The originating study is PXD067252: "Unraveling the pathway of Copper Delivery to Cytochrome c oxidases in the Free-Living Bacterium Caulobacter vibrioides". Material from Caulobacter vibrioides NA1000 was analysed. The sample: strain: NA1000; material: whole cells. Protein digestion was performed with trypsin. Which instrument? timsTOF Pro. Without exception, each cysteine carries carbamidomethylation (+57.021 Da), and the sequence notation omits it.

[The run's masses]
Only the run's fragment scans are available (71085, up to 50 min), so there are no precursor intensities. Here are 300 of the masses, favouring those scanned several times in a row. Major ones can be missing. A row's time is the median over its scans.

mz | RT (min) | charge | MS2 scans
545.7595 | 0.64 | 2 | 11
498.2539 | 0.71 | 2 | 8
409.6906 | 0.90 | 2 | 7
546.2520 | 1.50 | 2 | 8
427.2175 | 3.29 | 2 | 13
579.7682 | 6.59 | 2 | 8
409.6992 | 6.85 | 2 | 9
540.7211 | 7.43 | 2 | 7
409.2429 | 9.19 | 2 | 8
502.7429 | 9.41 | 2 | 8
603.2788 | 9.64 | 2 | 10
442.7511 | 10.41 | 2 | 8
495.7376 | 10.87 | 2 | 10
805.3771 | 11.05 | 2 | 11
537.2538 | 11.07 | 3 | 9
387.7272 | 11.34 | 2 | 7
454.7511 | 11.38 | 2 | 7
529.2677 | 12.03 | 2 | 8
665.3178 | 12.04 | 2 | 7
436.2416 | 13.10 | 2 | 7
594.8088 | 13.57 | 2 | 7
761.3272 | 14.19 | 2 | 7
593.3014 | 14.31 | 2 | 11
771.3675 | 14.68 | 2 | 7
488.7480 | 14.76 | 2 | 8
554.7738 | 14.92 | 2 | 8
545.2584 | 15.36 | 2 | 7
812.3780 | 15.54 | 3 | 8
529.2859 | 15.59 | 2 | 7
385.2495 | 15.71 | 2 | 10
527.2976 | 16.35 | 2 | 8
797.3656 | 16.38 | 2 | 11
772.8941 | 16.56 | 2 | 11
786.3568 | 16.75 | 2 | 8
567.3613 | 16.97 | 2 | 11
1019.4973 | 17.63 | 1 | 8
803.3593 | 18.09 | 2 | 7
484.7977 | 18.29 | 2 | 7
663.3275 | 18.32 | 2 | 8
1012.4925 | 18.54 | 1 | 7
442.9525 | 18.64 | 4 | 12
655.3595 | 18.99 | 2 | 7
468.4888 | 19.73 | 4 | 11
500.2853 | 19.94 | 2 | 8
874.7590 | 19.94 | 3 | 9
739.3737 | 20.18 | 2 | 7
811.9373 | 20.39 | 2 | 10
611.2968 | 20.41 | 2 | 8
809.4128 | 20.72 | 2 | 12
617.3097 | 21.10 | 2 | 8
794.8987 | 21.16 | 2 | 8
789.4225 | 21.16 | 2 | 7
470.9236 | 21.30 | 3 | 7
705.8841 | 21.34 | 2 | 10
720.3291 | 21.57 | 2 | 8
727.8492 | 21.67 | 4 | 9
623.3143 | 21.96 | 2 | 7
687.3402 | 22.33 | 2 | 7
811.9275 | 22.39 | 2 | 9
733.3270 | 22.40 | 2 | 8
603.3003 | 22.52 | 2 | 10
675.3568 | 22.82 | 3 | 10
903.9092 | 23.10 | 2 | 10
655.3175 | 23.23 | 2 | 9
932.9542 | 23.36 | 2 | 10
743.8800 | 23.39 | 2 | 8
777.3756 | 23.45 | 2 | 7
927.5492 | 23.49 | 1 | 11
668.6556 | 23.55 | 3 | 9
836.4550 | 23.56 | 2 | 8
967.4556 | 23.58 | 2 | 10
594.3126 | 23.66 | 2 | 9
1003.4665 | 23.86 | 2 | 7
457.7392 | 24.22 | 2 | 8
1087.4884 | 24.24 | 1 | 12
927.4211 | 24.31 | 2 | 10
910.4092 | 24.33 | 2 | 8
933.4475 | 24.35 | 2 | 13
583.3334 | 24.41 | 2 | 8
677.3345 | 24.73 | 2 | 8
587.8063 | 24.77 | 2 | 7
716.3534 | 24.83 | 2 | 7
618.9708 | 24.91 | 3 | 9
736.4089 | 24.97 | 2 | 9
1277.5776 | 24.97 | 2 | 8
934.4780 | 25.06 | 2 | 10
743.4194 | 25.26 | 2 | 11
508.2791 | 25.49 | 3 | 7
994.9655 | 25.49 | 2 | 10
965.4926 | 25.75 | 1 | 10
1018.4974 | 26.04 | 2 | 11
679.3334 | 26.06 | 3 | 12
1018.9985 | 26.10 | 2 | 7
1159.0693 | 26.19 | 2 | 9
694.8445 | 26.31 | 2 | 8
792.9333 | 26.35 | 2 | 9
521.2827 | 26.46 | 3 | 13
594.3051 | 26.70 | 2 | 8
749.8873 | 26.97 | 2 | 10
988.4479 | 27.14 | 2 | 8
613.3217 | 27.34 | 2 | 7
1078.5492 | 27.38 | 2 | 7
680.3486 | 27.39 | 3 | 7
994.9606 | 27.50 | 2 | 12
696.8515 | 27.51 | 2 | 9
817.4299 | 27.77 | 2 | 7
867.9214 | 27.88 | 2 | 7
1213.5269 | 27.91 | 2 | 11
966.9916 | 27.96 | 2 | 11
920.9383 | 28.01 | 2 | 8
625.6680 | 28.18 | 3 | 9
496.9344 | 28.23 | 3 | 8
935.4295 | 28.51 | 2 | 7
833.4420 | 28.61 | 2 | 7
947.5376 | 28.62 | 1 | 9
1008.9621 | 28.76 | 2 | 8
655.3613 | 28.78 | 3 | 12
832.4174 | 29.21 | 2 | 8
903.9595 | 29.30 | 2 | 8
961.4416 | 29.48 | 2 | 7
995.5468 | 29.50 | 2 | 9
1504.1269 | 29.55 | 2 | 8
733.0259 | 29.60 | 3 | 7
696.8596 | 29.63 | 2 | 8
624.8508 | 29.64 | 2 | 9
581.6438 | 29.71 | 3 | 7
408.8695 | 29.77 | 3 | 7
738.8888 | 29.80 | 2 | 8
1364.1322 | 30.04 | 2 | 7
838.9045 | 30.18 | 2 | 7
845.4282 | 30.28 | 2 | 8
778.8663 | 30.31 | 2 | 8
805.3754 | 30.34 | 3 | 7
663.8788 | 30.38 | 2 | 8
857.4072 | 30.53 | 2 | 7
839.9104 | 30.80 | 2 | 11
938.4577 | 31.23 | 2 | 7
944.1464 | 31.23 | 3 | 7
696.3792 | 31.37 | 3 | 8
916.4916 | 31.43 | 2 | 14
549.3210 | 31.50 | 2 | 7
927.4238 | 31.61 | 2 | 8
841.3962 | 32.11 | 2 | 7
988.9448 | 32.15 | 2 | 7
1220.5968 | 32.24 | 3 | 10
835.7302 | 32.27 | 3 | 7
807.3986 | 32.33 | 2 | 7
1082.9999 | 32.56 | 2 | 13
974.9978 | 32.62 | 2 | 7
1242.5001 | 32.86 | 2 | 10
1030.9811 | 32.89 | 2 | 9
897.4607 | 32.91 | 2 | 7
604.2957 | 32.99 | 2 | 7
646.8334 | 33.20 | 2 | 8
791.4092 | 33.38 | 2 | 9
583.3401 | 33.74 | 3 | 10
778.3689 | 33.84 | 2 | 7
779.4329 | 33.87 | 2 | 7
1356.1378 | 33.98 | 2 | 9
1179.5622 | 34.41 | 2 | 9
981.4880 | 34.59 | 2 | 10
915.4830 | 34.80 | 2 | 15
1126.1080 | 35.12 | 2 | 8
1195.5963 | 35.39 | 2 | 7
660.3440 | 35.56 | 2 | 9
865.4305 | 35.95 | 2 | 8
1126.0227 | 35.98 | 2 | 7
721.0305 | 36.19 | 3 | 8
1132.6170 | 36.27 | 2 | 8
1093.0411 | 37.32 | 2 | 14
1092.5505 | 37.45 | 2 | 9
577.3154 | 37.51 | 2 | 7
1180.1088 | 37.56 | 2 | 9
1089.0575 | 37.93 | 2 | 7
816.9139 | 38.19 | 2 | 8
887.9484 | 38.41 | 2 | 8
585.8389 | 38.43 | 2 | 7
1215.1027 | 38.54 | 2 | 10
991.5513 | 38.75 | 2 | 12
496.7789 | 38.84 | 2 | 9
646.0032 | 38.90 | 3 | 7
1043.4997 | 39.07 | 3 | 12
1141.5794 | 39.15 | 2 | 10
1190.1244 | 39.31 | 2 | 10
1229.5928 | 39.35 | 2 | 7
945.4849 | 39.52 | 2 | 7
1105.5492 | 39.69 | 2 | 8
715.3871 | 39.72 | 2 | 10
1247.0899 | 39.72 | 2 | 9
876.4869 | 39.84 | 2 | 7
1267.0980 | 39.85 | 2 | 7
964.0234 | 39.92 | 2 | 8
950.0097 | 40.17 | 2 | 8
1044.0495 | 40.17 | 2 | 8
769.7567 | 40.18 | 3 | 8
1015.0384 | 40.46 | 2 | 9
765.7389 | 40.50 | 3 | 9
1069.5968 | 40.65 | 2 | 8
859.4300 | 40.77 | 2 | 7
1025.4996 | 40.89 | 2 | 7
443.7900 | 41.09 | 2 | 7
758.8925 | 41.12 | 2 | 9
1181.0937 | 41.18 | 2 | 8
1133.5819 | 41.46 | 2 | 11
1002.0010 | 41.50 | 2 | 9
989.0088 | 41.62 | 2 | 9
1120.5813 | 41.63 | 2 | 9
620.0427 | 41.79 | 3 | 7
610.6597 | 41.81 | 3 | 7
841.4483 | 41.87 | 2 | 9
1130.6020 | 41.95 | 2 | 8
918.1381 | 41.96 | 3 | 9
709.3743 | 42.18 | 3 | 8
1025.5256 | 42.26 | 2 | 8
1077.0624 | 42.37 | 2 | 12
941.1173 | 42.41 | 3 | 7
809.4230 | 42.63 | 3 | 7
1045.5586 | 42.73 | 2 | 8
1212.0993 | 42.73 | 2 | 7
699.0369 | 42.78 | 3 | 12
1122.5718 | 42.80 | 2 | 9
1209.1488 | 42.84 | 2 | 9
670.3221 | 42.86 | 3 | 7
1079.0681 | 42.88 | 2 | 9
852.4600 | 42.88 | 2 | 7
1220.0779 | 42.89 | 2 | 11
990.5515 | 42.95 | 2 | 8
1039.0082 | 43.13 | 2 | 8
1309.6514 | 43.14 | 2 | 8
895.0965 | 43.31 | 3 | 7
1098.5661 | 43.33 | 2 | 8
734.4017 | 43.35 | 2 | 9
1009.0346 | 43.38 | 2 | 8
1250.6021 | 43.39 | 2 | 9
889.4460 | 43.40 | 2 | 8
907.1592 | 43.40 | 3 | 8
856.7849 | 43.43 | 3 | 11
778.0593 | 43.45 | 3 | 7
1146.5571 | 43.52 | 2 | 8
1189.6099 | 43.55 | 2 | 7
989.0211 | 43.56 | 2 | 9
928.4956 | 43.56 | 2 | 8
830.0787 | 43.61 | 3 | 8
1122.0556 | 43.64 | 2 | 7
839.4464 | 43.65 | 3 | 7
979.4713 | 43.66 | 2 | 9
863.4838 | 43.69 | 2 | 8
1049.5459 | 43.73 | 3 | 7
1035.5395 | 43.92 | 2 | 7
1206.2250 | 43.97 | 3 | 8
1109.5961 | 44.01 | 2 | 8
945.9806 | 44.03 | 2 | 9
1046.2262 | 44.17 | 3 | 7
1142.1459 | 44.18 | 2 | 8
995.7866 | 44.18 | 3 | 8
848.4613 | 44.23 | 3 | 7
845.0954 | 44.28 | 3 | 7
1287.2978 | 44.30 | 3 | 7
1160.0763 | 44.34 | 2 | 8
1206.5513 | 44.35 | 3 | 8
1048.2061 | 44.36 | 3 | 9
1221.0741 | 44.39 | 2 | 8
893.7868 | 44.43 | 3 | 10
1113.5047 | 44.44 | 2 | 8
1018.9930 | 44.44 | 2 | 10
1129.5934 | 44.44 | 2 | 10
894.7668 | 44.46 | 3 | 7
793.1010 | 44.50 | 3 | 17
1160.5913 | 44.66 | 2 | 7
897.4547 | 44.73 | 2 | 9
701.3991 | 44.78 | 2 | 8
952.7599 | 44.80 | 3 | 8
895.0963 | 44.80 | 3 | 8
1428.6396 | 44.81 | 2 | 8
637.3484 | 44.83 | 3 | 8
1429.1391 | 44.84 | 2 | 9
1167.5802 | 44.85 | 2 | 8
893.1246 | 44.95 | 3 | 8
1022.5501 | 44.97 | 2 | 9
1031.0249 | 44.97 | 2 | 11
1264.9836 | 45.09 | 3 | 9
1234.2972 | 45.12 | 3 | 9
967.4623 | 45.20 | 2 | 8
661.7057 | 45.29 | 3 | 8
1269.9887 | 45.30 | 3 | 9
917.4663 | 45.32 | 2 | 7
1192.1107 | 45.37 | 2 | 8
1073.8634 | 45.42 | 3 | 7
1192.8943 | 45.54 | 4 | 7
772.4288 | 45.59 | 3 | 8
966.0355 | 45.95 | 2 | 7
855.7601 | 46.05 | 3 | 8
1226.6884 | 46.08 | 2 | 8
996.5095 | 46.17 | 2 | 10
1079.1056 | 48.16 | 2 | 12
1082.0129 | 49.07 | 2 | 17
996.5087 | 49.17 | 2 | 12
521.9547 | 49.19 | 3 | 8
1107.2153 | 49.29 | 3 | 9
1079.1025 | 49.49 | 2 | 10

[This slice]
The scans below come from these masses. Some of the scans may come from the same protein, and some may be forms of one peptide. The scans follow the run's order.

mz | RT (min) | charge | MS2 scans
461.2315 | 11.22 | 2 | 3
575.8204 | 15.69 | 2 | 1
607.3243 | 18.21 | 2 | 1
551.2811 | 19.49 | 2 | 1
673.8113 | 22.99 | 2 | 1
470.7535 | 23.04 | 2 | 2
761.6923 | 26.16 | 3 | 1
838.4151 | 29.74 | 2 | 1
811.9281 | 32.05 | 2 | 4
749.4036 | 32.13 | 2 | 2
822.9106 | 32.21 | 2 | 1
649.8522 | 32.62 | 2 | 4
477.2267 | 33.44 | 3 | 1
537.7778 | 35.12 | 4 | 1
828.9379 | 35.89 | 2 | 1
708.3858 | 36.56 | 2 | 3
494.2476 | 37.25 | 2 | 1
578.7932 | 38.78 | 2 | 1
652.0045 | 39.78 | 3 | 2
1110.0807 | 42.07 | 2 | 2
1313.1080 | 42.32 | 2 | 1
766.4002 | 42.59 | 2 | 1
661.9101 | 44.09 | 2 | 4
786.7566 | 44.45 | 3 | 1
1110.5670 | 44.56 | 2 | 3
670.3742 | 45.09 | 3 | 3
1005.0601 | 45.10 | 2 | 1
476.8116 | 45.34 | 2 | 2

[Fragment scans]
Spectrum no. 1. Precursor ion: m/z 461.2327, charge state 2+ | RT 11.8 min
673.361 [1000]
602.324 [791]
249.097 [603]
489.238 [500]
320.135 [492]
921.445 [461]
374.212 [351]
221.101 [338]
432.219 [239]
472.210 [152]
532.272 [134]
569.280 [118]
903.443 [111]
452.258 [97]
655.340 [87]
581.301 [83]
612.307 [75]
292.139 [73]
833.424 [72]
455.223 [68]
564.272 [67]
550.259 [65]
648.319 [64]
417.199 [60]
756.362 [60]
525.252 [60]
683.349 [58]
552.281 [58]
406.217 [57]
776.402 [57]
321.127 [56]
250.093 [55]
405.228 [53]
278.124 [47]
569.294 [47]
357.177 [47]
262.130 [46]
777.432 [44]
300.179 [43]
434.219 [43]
First choice: (pyro)-EHALDQAR
P(correct): 45%
Source protein: Histidine protein kinase DivJ (divJ, Q03228), if the peptide is right
Annotated peaks:
m/z 221.10: a2
m/z 249.10: b2
m/z 292.14: a3
m/z 320.14: b3
m/z 357.18: internal-LDQ
m/z 374.21: y3
m/z 472.21: y4-17
m/z 489.24: y4
m/z 602.32: y5
m/z 673.36: y6
m/z 921.45: prec

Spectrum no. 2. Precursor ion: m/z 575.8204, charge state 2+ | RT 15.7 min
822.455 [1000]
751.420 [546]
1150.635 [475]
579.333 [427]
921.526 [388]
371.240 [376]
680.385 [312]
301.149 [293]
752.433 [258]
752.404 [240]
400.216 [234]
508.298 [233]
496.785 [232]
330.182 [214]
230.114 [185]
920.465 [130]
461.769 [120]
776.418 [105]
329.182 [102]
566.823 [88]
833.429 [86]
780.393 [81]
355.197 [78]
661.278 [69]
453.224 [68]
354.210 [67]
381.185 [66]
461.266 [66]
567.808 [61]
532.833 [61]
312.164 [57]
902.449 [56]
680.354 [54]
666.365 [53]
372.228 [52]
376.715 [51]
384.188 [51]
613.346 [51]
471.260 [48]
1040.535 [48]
First choice: SAAVAATAHPVR
P(correct): 99%
Source protein: Protein-glutamate methylesterase/protein-glutamine glutaminase (cheBII, A0A0H3C477)
Annotated peaks:
m/z 230.11: b3
m/z 329.18: b4
m/z 354.21: y3-17
m/z 371.24: y3
m/z 381.19: internal-ATAH
m/z 400.22: b5
m/z 461.27: y9^2
m/z 471.26: b6
m/z 496.79: y10^2
m/z 508.30: y4
m/z 579.33: y5
m/z 680.39: y6
m/z 751.42: y7
m/z 752.40: a9
m/z 780.39: b9
m/z 822.46: y8
m/z 921.53: y9
m/z 1150.64: prec

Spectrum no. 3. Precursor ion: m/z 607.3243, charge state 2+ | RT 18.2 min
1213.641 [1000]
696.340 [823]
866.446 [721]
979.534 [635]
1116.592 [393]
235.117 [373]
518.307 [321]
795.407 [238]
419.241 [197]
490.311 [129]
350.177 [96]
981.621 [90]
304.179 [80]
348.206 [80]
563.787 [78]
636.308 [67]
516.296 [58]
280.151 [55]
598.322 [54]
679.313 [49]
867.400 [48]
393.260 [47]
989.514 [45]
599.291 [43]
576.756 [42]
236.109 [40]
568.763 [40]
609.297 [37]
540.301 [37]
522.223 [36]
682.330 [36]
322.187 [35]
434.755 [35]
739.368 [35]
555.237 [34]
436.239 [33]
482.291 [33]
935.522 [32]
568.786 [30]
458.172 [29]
First choice: PHIAVPTHGER
P(correct): 99%
Source protein: Metal-dependent hydrolase (CCNA_02012, A0A0H3C8R5)
Annotated peaks:
m/z 235.12: b2
m/z 322.19: internal-HIA
m/z 348.21: b3
m/z 419.24: b4
m/z 490.31: a5
m/z 518.31: b5
m/z 598.32: prec-18^2
m/z 599.29: y5
m/z 679.31: y6-17
m/z 696.34: y6
m/z 795.41: y7
m/z 866.45: y8
m/z 979.53: y9
m/z 1116.59: y10
m/z 1213.64: prec

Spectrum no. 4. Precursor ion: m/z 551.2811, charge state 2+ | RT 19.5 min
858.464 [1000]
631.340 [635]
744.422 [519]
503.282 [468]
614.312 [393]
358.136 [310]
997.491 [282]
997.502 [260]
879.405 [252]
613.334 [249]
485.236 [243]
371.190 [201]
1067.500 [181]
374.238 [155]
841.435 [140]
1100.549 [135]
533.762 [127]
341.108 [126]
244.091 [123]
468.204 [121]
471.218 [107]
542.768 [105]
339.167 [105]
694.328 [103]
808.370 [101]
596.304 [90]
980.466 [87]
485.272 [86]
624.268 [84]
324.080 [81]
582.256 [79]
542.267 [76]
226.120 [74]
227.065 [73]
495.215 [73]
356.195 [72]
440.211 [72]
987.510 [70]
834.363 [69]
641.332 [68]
First choice: NENIQELNK
P(correct): 99%
Source protein: LPS-assembly protein LptD (lptD, A0A0H3CA88)
Annotated peaks:
m/z 227.07: b2-17
m/z 244.09: b2
m/z 341.11: b3-17
m/z 356.20: internal-NIQ
m/z 358.14: b3
m/z 371.19: internal-IQE
m/z 374.24: y3
m/z 471.22: b4
m/z 485.24: internal-ENIQ
m/z 485.27: y4-18
m/z 503.28: y4
m/z 542.27: prec-18^2
m/z 542.77: prec-17^2
m/z 582.26: b5-17
m/z 613.33: y5-18
m/z 614.31: y5-17
m/z 631.34: y5
m/z 744.42: y6
m/z 841.44: y7-17
m/z 858.46: y7
m/z 987.51: y8

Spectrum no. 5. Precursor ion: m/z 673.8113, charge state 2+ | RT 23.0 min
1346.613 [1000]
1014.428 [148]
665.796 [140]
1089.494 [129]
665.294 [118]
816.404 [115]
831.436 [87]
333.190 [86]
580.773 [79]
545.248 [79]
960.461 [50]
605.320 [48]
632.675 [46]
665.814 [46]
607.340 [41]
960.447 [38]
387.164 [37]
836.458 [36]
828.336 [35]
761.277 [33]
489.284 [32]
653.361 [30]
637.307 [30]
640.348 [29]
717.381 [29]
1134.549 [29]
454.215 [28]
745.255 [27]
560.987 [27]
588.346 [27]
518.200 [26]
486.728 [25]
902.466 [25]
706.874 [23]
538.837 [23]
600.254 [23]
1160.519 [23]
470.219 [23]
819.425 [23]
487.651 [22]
First choice: no peptide assigned

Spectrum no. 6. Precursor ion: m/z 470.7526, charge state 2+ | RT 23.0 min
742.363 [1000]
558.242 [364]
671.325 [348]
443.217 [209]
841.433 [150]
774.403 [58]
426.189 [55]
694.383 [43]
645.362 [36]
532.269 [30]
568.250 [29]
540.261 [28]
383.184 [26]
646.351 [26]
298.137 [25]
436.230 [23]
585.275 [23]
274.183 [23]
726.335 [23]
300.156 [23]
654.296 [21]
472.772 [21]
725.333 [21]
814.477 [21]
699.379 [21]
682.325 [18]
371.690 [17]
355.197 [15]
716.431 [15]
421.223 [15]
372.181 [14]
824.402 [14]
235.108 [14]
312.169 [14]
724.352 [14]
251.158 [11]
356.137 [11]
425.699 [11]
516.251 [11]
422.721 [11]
First choice: VVALDMHR
P(correct): 99%
Source protein: Histidine protein kinase DivJ (divJ, Q03228)
Annotated peaks:
m/z 300.16: internal-ALD
m/z 371.69: y6^2
m/z 421.22: y7^2
m/z 426.19: y3-17
m/z 443.22: y3
m/z 558.24: y4
m/z 654.30: y5-17
m/z 671.33: y5
m/z 724.35: y6-18
m/z 725.33: y6-17
m/z 742.36: y6
m/z 824.40: y7-17
m/z 841.43: y7

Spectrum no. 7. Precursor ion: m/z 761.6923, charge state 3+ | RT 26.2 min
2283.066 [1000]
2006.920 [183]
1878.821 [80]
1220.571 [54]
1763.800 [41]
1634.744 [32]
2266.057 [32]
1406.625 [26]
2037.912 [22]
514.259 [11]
First choice: YLKDELDAN(deam)GNRQENFEAR
P(correct): 80%
Source protein: LPS-assembly protein LptD (lptD, A0A0H3CA88), if the peptide is right
Annotated peaks:
m/z 1220.57: y10
m/z 1406.63: y12
m/z 1634.74: y14
m/z 1763.80: y15
m/z 1878.82: y16
m/z 2006.92: y17
m/z 2037.91: b17
m/z 2283.07: prec

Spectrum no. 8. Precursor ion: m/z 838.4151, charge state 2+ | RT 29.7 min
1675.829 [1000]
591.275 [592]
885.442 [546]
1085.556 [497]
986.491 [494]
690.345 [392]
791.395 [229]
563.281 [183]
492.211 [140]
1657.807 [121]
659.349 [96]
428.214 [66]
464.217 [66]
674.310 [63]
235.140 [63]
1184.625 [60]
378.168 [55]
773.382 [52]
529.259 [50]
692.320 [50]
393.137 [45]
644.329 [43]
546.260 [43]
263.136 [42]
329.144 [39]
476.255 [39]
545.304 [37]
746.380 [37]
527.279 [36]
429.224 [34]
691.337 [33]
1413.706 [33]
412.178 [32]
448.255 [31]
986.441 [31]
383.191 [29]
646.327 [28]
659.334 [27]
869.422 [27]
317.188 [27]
First choice: YVDGGVVTPENGEALR
P(correct): 99%
Source protein: Metal-dependent hydrolase (CCNA_02012, A0A0H3C8R5)
Annotated peaks:
m/z 235.14: a2
m/z 263.14: b2
m/z 329.14: internal-VDGG
m/z 378.17: b3
m/z 464.22: a5
m/z 492.21: b5
m/z 545.30: y5
m/z 563.28: a6
m/z 591.28: b6
m/z 659.35: y6
m/z 690.35: b7
m/z 773.38: b8-18
m/z 791.40: b8
m/z 885.44: y8
m/z 986.49: y9
m/z 1085.56: y10
m/z 1184.63: y11
m/z 1413.71: y14
m/z 1675.83: prec

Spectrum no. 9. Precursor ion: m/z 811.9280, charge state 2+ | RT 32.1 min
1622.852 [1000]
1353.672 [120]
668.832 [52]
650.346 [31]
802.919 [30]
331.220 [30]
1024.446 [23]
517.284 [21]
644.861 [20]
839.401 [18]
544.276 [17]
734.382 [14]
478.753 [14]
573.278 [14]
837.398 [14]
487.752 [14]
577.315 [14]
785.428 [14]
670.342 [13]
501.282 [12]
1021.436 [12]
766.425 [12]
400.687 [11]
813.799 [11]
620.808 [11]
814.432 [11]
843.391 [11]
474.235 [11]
First choice: GVLPPGELEVDADRR
P(correct): 90%
Source protein: Histidine protein kinase DivJ (divJ, Q03228)
Annotated peaks:
m/z 331.22: y2
m/z 517.28: y4
m/z 650.35: b7
m/z 668.83: y12-17^2
m/z 802.92: prec-18^2
m/z 843.39: y7-17
m/z 1353.67: y12
m/z 1622.85: prec

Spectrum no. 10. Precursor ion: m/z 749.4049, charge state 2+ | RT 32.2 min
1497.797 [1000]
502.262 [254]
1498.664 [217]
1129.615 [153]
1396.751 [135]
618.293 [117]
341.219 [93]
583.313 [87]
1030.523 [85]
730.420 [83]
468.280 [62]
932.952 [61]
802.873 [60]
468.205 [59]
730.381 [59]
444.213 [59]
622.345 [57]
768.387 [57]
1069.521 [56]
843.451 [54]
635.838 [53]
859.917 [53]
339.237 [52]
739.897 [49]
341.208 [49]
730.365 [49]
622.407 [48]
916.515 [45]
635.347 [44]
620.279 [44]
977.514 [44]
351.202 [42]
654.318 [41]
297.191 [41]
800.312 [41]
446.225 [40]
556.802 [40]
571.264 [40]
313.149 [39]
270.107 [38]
First choice: TPGLVDGQGAVLASGR
P(correct): 90%
Source protein: Molybdate-binding protein (CCNA_00331, A0A0H3C4A9)
Annotated peaks:
m/z 341.22: internal-GAVL
m/z 351.20: b4-18
m/z 468.28: b5
m/z 583.31: b6
m/z 730.42: y8
m/z 768.39: b8
m/z 1030.52: y11
m/z 1396.75: y15
m/z 1497.80: prec

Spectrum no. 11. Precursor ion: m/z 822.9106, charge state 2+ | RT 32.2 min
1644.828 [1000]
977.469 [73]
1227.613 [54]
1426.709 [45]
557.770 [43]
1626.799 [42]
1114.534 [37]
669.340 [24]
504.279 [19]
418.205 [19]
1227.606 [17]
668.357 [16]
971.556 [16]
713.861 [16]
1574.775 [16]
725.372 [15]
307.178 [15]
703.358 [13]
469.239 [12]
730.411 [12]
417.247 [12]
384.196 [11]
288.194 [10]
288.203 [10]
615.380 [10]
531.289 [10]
First choice: AFAQLHGGEMVIESR
P(correct): 90%
Source protein: Histidine protein kinase DivJ (divJ, Q03228)
Annotated peaks:
m/z 418.21: b4
m/z 504.28: y4
m/z 531.29: b5
m/z 557.77: y10^2
m/z 668.36: b6
m/z 669.34: y12-18^2
m/z 713.86: y13^2
m/z 725.37: b7
m/z 977.47: y9
m/z 1114.53: y10
m/z 1227.61: y11
m/z 1426.71: y13
Further peaks fit a co-eluting peptide: KGDTSGQLQDVVELR, 2+, precursor 822.93. Ions: y2 288.20, y3 417.25, y5 615.38, y6 730.41, y8 971.56

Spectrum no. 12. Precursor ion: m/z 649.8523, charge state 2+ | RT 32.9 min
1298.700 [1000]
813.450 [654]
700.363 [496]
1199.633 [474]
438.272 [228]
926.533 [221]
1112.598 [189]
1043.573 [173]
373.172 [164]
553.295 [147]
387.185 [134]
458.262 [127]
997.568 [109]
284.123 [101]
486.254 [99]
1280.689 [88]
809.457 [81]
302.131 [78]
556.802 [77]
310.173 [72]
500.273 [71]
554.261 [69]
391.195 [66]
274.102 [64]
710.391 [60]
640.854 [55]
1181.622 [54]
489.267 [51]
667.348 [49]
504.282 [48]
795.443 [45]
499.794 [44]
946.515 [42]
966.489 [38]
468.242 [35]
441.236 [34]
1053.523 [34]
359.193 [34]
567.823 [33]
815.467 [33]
First choice: VSDALLFDKYK
P(correct): 99%
Source protein: LPS-assembly protein LptD (lptD, A0A0H3CA88)
Annotated peaks:
m/z 274.10: internal-SDA
m/z 284.12: b3-18
m/z 302.13: b3
m/z 310.17: y2
m/z 373.17: b4
m/z 387.19: internal-SDAL
m/z 391.20: internal-FDK
m/z 438.27: y3
m/z 458.26: a5
m/z 468.24: b5-18
m/z 486.25: b5
m/z 489.27: internal-LLFD
m/z 504.28: internal-LFDK
m/z 553.30: y4
m/z 554.26: internal-FDKY
m/z 556.80: y9^2
m/z 640.85: prec-18^2
m/z 700.36: y5
m/z 795.44: y6-18
m/z 813.45: y6
m/z 926.53: y7
m/z 997.57: y8
m/z 1112.60: y9
m/z 1181.62: y10-18
m/z 1199.63: y10
m/z 1298.70: prec

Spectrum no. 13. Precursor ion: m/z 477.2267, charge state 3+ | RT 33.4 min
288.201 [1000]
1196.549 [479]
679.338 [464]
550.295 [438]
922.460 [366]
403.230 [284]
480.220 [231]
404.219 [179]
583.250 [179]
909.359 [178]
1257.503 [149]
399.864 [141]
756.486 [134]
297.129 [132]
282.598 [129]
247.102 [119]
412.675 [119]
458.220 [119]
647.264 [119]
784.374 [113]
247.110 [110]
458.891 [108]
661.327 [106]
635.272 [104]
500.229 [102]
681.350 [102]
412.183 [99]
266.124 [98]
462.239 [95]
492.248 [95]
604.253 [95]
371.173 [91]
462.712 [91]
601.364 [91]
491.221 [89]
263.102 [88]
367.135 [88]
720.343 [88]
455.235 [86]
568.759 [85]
First choice: GGFT(-h2o)YDKEFDIR
P(correct): 80%
Source protein: LPS-assembly protein LptD (lptD, A0A0H3CA88), if the peptide is right
Annotated peaks:
m/z 263.10: internal-FD
m/z 288.20: y2
m/z 403.23: y3
m/z 404.22: y6^2
m/z 458.22: y11^3
m/z 550.30: y4
m/z 661.33: y5-18
m/z 679.34: y5
m/z 922.46: y7

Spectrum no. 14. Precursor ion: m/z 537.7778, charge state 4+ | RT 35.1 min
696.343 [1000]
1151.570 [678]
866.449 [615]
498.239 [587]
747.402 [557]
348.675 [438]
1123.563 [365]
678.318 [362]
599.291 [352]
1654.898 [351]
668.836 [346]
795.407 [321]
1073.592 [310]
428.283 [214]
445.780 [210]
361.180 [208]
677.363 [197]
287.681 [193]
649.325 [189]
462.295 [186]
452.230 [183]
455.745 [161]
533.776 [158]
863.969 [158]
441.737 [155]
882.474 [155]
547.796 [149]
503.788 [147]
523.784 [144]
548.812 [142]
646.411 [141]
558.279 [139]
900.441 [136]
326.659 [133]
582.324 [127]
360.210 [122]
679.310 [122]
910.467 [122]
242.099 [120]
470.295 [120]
Relative to scan 3, the neutral mass is about 934.45 Da heavier. Recurring here: that scan's y5, y6, y7 and y8.
First choice: QMYAWVRPHIAVPTHGER
P(correct): 90%
Source protein: Metal-dependent hydrolase (CCNA_02012, A0A0H3C8R5)
Annotated peaks:
m/z 242.10: b2-18
m/z 348.68: y6^2
m/z 361.18: y3
m/z 498.24: y4
m/z 599.29: y5
m/z 668.84: b11-17^2
m/z 679.31: y6-17
m/z 696.34: y6
m/z 795.41: y7
m/z 866.45: y8
m/z 1151.57: b9-18
m/z 1654.90: y14

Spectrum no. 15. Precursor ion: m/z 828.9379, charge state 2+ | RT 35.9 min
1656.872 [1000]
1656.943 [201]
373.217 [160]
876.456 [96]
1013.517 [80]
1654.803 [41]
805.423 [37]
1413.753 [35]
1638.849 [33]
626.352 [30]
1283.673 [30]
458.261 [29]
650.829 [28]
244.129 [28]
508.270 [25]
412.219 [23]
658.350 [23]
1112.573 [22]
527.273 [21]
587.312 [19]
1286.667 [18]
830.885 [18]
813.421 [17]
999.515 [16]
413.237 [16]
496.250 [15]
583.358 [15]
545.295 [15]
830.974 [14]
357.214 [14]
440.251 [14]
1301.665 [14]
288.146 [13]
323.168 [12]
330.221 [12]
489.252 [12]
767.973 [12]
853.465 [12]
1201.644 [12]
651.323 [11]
First choice: SGVLTSVHAFAVDPTR
P(correct): 99%
Source protein: Heme chaperone-apocytochrome heme-lyase (CCNA_02848, A0A0H3CBM0)
Annotated peaks:
m/z 244.13: b3
m/z 357.21: b4
m/z 373.22: y3
m/z 440.25: b5-18
m/z 458.26: b5
m/z 527.27: b6-18
m/z 545.30: b6
m/z 587.31: y5
m/z 626.35: b7-18
m/z 650.83: y12^2
m/z 658.35: y6
m/z 805.42: y7
m/z 876.46: y8
m/z 999.52: b10
m/z 1013.52: y9
m/z 1112.57: y10
m/z 1413.75: y13
m/z 1656.87: prec

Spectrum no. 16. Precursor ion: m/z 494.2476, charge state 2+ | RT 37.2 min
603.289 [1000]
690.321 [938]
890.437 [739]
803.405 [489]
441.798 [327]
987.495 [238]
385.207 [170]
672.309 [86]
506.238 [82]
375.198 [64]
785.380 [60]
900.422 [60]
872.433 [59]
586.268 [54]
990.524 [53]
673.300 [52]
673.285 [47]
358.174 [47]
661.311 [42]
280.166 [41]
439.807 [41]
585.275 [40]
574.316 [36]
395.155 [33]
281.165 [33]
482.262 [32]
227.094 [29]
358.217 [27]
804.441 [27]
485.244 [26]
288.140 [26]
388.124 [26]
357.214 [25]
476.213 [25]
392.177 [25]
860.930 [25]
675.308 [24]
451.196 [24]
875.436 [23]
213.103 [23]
First choice: PSISPMAER
P(correct): 99%
Source protein: Dihydroorotase (CCNA_02526, A0A0H3CAV9)
Annotated peaks:
m/z 280.17: b3-18
m/z 357.21: a4
m/z 358.17: y3-17
m/z 375.20: y3
m/z 385.21: b4
m/z 482.26: b5
m/z 485.24: prec-18^2
m/z 506.24: y4
m/z 585.28: y5-18
m/z 586.27: y5-17
m/z 603.29: y5
m/z 672.31: y6-18
m/z 673.30: y6-17
m/z 690.32: y6
m/z 803.41: y7
m/z 872.43: y8-18
m/z 890.44: y8
m/z 987.50: prec

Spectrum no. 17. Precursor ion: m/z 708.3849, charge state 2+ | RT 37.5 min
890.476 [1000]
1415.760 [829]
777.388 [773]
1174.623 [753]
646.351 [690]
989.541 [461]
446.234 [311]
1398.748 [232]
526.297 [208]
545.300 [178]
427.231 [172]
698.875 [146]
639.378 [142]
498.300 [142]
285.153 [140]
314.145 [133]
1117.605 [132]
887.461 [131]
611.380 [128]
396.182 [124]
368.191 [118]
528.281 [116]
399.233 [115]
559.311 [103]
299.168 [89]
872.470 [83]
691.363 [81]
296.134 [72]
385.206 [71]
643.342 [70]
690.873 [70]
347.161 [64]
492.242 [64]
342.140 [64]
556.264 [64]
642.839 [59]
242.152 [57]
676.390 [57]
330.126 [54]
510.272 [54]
First choice: LQGQVLMTVVDGR
P(correct): 99%
Source protein: Dihydroorotase (CCNA_02526, A0A0H3CAV9)
Annotated peaks:
m/z 242.15: b2
m/z 285.15: internal-GQV
m/z 299.17: b3
m/z 314.15: internal-QGQ
m/z 347.16: y3
m/z 399.23: a4
m/z 427.23: b4
m/z 446.23: y4
m/z 498.30: a5
m/z 526.30: b5
m/z 528.28: y5-17
m/z 545.30: y5
m/z 559.31: y10^2
m/z 639.38: b6
m/z 642.84: y12-18^2
m/z 643.34: y12-17^2
m/z 646.35: y6
m/z 777.39: y7
m/z 872.47: y8-18
m/z 890.48: y8
m/z 989.54: y9
m/z 1117.61: y10
m/z 1174.62: y11
m/z 1415.76: prec

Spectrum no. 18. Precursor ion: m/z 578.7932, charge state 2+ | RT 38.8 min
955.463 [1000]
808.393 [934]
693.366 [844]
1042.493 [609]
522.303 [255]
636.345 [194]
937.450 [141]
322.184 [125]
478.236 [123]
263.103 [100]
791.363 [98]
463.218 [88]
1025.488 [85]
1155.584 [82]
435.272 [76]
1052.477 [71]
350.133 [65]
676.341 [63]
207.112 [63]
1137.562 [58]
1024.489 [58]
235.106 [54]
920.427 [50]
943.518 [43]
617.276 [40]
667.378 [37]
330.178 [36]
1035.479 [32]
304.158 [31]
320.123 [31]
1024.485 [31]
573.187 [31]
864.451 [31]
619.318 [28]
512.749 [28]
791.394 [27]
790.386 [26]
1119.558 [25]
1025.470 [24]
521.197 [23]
First choice: unidentified
Part of the spectrum fits: LSFDGNSLFR, 2+, precursor 578.29. Ions: y2 322.18, y3 435.27, b4 463.22, y4 522.30, y5 636.35, y6 693.37, y7 808.39, y8 955.46, y9 1042.49

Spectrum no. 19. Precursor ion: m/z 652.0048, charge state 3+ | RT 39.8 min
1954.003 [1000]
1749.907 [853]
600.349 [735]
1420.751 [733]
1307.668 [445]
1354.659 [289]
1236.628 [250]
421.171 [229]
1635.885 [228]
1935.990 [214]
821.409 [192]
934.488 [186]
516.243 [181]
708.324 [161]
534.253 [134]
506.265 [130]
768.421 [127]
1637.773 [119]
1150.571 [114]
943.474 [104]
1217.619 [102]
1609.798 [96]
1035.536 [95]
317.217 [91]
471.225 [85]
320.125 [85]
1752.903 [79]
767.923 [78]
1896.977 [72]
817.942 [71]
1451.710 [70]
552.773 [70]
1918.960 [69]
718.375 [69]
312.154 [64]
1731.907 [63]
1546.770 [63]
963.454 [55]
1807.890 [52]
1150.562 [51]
First choice: GFDTLLAHRPMDPWLGK
P(correct): 99%
Source protein: Dihydroorotase (CCNA_02526, A0A0H3CAV9)
Annotated peaks:
m/z 317.22: y3
m/z 320.13: b3
m/z 421.17: b4
m/z 506.27: b9^2
m/z 516.24: b5-18
m/z 534.25: b5
m/z 600.35: y5
m/z 718.38: b7
m/z 817.94: y14^2
m/z 943.47: y8
m/z 1236.63: y10
m/z 1307.67: y11
m/z 1354.66: b12
m/z 1420.75: y12
m/z 1451.71: b13
m/z 1609.80: a14
m/z 1637.77: b14
m/z 1731.91: y15-18
m/z 1749.91: y15
m/z 1807.89: b16
m/z 1896.98: y16
m/z 1954.00: prec

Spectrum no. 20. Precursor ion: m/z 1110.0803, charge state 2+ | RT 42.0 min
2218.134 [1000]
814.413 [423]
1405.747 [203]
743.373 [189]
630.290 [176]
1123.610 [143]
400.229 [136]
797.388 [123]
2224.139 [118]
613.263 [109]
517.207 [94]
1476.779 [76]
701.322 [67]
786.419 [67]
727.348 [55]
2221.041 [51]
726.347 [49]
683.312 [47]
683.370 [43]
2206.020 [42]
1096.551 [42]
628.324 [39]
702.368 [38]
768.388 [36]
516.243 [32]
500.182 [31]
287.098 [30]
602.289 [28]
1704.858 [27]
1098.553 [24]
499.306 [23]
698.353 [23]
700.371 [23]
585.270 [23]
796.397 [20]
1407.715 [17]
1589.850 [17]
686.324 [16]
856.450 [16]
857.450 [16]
First choice: NGDMVLLAPGQPGIIDEVPAGR
P(correct): 90%
Source protein: Metal-dependent hydrolase (CCNA_02012, A0A0H3C8R5)
Annotated peaks:
m/z 287.10: b3
m/z 400.23: y4
m/z 500.18: b5-17
m/z 517.21: b5
m/z 613.26: b6-17
m/z 630.29: b6
m/z 726.35: b7-17
m/z 743.37: b7
m/z 786.42: y16-18^2
m/z 796.40: b8-18
m/z 797.39: b8-17
m/z 814.41: b8
m/z 856.45: y8
m/z 857.45: y8+i
m/z 1096.55: b11
m/z 1123.61: y11
m/z 1405.75: y14
m/z 1476.78: b15
m/z 1589.85: y16

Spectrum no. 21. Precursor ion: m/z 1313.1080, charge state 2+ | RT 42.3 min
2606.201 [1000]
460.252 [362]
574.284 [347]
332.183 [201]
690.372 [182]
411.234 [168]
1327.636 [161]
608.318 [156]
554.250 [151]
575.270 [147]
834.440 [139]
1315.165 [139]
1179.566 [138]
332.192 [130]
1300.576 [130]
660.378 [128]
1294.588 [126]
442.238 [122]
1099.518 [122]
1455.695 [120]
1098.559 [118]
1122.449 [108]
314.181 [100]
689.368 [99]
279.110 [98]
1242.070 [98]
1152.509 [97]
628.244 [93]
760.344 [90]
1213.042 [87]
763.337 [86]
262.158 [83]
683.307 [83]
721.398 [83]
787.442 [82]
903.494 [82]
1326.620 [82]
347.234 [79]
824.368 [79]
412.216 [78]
First choice: YLYNEDSATIEFDETNLFQANK
P(correct): 45%
Close rivals: YLYNEDSATLEFDETNLFQANK - 45%
Source protein: LPS-assembly protein LptD (lptD, A0A0H3CA88)
Annotated peaks for the leading candidate:
m/z 314.18: y3-18
m/z 332.19: y3
m/z 412.22: a3
m/z 442.24: y4-18
m/z 460.25: y4
m/z 554.25: b4
m/z 683.31: b5
m/z 834.44: y7
m/z 1152.51: b10-18
m/z 1179.57: y10
m/z 1326.62: y11
m/z 1455.70: y12

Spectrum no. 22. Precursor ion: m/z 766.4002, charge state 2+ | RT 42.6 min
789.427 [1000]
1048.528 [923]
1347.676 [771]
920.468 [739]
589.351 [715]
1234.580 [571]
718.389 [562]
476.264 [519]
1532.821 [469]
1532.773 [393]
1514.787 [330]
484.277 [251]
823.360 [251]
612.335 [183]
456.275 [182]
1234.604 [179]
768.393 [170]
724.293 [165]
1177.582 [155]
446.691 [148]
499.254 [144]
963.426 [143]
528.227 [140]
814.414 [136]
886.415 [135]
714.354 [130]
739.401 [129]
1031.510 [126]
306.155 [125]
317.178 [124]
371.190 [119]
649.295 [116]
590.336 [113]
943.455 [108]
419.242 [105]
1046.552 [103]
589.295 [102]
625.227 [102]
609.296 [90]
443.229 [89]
First choice: ALLGEQMAEIGLMR
P(correct): 99%
Source protein: Dihydroorotase (CCNA_02526, A0A0H3CAV9)
Annotated peaks:
m/z 306.16: y2
m/z 371.19: internal-AEIG
m/z 419.24: y3
m/z 476.26: y4
m/z 484.28: b5
m/z 589.30: y10^2
m/z 589.35: y5
m/z 612.34: b6
m/z 718.39: y6
m/z 789.43: y7
m/z 814.41: b8
m/z 920.47: y8
m/z 943.46: b9
m/z 1031.51: y9-17
m/z 1048.53: y9
m/z 1177.58: y10
m/z 1234.58: y11
m/z 1347.68: y12

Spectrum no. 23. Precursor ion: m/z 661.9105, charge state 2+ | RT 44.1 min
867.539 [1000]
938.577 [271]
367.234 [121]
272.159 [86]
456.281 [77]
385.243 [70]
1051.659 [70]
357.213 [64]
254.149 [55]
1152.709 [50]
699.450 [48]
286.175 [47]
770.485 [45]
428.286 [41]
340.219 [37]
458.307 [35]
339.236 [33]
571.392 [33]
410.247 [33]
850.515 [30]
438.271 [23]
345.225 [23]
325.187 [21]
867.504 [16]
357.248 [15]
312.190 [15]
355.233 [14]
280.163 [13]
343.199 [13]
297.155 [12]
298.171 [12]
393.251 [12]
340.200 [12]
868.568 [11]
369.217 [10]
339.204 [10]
First choice: AVTLAPAQLLGLR
P(correct): 99%
Source protein: Dihydroorotase (CCNA_02526, A0A0H3CAV9)
Annotated peaks:
m/z 254.15: b3-18
m/z 272.16: b3
m/z 286.18: internal-TLA
m/z 297.16: internal-PAQ
m/z 345.23: y3
m/z 355.23: internal-QLL
m/z 357.25: a4
m/z 367.23: b4-18
m/z 385.24: b4
m/z 428.29: a5
m/z 438.27: b5-18
m/z 456.28: b5
m/z 458.31: y4
m/z 571.39: y5
m/z 699.45: y6
m/z 770.49: y7
m/z 850.52: y8-17
m/z 867.54: y8
m/z 938.58: y9
m/z 1051.66: y10
m/z 1152.71: y11

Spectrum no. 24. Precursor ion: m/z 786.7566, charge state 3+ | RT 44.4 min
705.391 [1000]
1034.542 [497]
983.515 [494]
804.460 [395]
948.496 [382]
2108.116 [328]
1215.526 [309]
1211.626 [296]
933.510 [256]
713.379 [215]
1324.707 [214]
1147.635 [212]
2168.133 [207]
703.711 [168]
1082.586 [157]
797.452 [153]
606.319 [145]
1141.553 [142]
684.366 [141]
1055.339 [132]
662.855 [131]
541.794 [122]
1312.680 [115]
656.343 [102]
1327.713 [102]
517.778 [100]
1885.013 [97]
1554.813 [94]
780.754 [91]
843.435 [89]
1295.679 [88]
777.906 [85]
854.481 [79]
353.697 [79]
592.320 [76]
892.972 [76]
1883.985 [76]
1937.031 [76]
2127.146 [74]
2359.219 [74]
First choice: LRDADLLGEVEITEVPLGGSFK
P(correct): 90%
Source protein: Metal-dependent hydrolase (CCNA_02012, A0A0H3C8R5)
Annotated peaks:
m/z 517.78: y10^2
m/z 541.79: b10^2
m/z 606.32: b11^2
m/z 662.86: b12^2
m/z 684.37: b6
m/z 705.39: y7
m/z 713.38: b13^2
m/z 777.91: b14^2
m/z 780.75: prec-18^3
m/z 797.45: b7
m/z 804.46: y8
m/z 854.48: b8
m/z 933.51: y9
m/z 983.52: b9
m/z 1034.54: y10
m/z 1082.59: b10
m/z 1147.64: y11
m/z 1211.63: b11
m/z 1324.71: b12
m/z 1554.81: b14
m/z 1885.01: y18-18

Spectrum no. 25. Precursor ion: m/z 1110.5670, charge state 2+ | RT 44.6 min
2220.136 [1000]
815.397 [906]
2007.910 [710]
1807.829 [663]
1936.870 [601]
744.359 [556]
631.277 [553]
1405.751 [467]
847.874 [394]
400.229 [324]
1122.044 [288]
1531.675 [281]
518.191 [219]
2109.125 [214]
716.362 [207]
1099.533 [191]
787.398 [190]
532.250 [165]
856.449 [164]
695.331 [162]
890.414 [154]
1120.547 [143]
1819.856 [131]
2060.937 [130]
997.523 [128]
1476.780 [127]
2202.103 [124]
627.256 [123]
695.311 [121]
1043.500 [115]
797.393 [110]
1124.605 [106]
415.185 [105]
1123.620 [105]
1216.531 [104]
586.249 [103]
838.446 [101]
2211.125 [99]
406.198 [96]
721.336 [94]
Against scan 20, the neutral mass is about 0.97 Da heavier. Shared peaks include scan 20's y4, y8, y11 and y14. Moved by the same mass: scan 20's b5 to 518.19, b6 to 631.28, b7 to 744.36, b8 to 815.40.
First choice: N(deam)GDMVLLAPGQPGIIDEVPAGR
P(correct): 80%
Source protein: Metal-dependent hydrolase (CCNA_02012, A0A0H3C8R5), if the peptide is right
Annotated peaks:
m/z 400.23: y4
m/z 518.19: b5
m/z 631.28: b6
m/z 716.36: a7
m/z 744.36: b7
m/z 787.40: a8
m/z 797.39: b8-18
m/z 815.40: b8
m/z 838.45: y8-18
m/z 856.45: y8
m/z 1123.62: y11
m/z 1405.75: y14
m/z 1476.78: y15
m/z 2220.14: prec

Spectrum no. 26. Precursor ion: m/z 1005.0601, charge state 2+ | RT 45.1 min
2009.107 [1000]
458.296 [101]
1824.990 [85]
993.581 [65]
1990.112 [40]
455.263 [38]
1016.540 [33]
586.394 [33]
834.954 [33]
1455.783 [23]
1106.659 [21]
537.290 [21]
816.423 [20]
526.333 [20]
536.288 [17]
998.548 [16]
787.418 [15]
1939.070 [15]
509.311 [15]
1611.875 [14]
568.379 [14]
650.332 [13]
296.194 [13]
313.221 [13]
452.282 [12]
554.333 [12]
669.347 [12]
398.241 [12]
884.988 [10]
First choice: ALGVGGVDFSLPFYKPLTK
P(correct): 99%
Source protein: LPS-assembly protein LptD (lptD, A0A0H3CA88)
Annotated peaks:
m/z 398.24: b5
m/z 455.26: b6
m/z 458.30: y4
m/z 526.33: a7
m/z 536.29: internal-PFYK
m/z 554.33: b7
m/z 568.38: y5-18
m/z 586.39: y5
m/z 669.35: b8
m/z 816.42: b9
m/z 834.95: y15^2
m/z 993.58: y8
m/z 998.55: b11-18
m/z 1016.54: b11
m/z 1106.66: y9
m/z 1455.78: y12
m/z 1611.88: y14
m/z 1824.99: y17
m/z 2009.11: prec

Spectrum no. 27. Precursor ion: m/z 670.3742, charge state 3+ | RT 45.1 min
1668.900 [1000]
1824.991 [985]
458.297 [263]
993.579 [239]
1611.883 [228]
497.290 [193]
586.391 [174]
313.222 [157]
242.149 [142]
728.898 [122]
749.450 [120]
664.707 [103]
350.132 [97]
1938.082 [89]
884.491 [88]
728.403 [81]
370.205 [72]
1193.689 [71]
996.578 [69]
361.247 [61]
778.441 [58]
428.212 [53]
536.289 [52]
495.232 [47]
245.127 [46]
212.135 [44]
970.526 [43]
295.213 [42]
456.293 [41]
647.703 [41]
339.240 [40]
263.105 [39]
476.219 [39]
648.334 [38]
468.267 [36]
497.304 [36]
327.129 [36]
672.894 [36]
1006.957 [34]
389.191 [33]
The same neutral mass as scan 26, at another charge and at about the same time. Shared peaks include that scan's y4, y5, y8, y14 and y17.
First choice: ALGVGGVDFSLPFYKPLTK
P(correct): 99%
Source protein: LPS-assembly protein LptD (lptD, A0A0H3CA88)
Annotated peaks:
m/z 242.15: b3
m/z 245.13: internal-PF
m/z 263.11: internal-DF
m/z 339.24: internal-KPL
m/z 350.13: internal-DFS
m/z 361.25: y3
m/z 458.30: y4
m/z 497.29: y8^2
m/z 536.29: internal-PFYK
m/z 586.39: y5
m/z 664.71: prec-17^3
m/z 728.40: y12^2
m/z 728.90: y12^2+i
m/z 749.45: y6
m/z 884.49: y16^2
m/z 993.58: y8
m/z 1193.69: y10
m/z 1611.88: y14
m/z 1668.90: y15
m/z 1824.99: y17
m/z 1938.08: y18

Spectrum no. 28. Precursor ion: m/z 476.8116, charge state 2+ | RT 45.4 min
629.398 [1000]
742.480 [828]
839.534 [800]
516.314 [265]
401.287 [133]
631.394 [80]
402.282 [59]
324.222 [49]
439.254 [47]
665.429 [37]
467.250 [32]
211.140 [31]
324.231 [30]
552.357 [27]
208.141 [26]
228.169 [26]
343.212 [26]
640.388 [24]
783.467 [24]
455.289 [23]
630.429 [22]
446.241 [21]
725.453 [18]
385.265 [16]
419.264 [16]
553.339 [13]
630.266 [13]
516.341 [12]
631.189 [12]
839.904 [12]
First choice: LPLLDLIR
P(correct): 99%
Source protein: Dihydroorotase (CCNA_02526, A0A0H3CAV9)
Annotated peaks:
m/z 211.14: b2
m/z 324.23: b3
m/z 401.29: y3
m/z 439.25: internal-PLLD
m/z 455.29: internal-LLDL
m/z 516.31: y4
m/z 629.40: y5
m/z 665.43: b6
m/z 725.45: y6-17
m/z 742.48: y6
m/z 839.53: y7

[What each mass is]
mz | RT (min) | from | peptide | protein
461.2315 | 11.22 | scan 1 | (pyro)-EHALDQAR (only a guess) | divJ, if the peptide is right
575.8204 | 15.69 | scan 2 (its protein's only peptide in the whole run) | SAAVAATAHPVR | cheBII (rests on one peptide)
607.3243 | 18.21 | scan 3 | PHIAVPTHGER | Metal-dependent hydrolase (A0A0H3C8R5)
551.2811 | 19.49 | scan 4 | NENIQELNK | lptD
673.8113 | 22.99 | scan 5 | unknown | -
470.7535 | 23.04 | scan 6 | VVALDMHR | divJ
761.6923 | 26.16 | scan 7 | YLKDELDAN(deam)GNRQENFEAR (uncertain) | lptD, if the peptide is right
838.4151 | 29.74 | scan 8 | YVDGGVVTPENGEALR | Metal-dependent hydrolase (A0A0H3C8R5)
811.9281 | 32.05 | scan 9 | GVLPPGELEVDADRR | divJ
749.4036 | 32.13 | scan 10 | TPGLVDGQGAVLASGR | Molybdate-binding protein (A0A0H3C4A9)
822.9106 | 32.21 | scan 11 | AFAQLHGGEMVIESR | divJ
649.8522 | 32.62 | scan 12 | VSDALLFDKYK | lptD
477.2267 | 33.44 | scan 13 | GGFT(-h2o)YDKEFDIR (uncertain) | lptD, if the peptide is right
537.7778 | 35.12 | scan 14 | QMYAWVRPHIAVPTHGER | Metal-dependent hydrolase (A0A0H3C8R5)
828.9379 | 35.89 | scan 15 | SGVLTSVHAFAVDPTR | Heme chaperone-apocytochrome heme-lyase (A0A0H3CBM0)
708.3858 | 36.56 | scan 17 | LQGQVLMTVVDGR | Dihydroorotase (A0A0H3CAV9)
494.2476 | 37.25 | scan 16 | PSISPMAER | Dihydroorotase (A0A0H3CAV9)
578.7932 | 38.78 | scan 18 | unknown | -
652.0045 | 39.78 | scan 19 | GFDTLLAHRPMDPWLGK | Dihydroorotase (A0A0H3CAV9)
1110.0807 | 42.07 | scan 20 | NGDMVLLAPGQPGIIDEVPAGR | Metal-dependent hydrolase (A0A0H3C8R5)
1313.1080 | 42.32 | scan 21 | YLYNEDSATIEFDETNLFQANK (I or L uncertain) | lptD
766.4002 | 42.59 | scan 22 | ALLGEQMAEIGLMR | Dihydroorotase (A0A0H3CAV9)
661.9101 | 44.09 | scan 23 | AVTLAPAQLLGLR | Dihydroorotase (A0A0H3CAV9)
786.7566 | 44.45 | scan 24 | LRDADLLGEVEITEVPLGGSFK | Metal-dependent hydrolase (A0A0H3C8R5)
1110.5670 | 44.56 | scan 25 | N(deam)GDMVLLAPGQPGIIDEVPAGR (uncertain) | Metal-dependent hydrolase (A0A0H3C8R5), if the peptide is right
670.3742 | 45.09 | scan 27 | ALGVGGVDFSLPFYKPLTK | lptD
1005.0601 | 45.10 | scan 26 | ALGVGGVDFSLPFYKPLTK | lptD
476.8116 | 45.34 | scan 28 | LPLLDLIR | Dihydroorotase (A0A0H3CAV9)

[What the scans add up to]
- Scans 3, 8, 14, 20 and 24: 5 peptides of Metal-dependent hydrolase (CCNA_02012, A0A0H3C8R5). These scans cover residues 112-133, 381-398, 421-442 and 444-459 of its 559 residues. Scan 25 may belong here too.
- Scans 4, 12, 21, 26 and 27: 4 peptides of LPS-assembly protein LptD (lptD, A0A0H3CA88). These scans cover residues 168-176, 347-357, 532-550 and 583-604 of its 809 residues. Scans 7 and 13 may belong here too.
- Scans 6, 9 and 11: 3 peptides of Histidine protein kinase DivJ (divJ, Q03228). These scans cover residues 285-292, 431-445 and 524-538 of its 597 residues. Scan 1 may belong here too.
- Scans 16, 17, 19, 22, 23 and 28: 6 peptides of Dihydroorotase (CCNA_02526, A0A0H3CAV9). These scans cover residues 137-150, 179-195, 211-219, 352-372 and 414-426 of its 433 residues.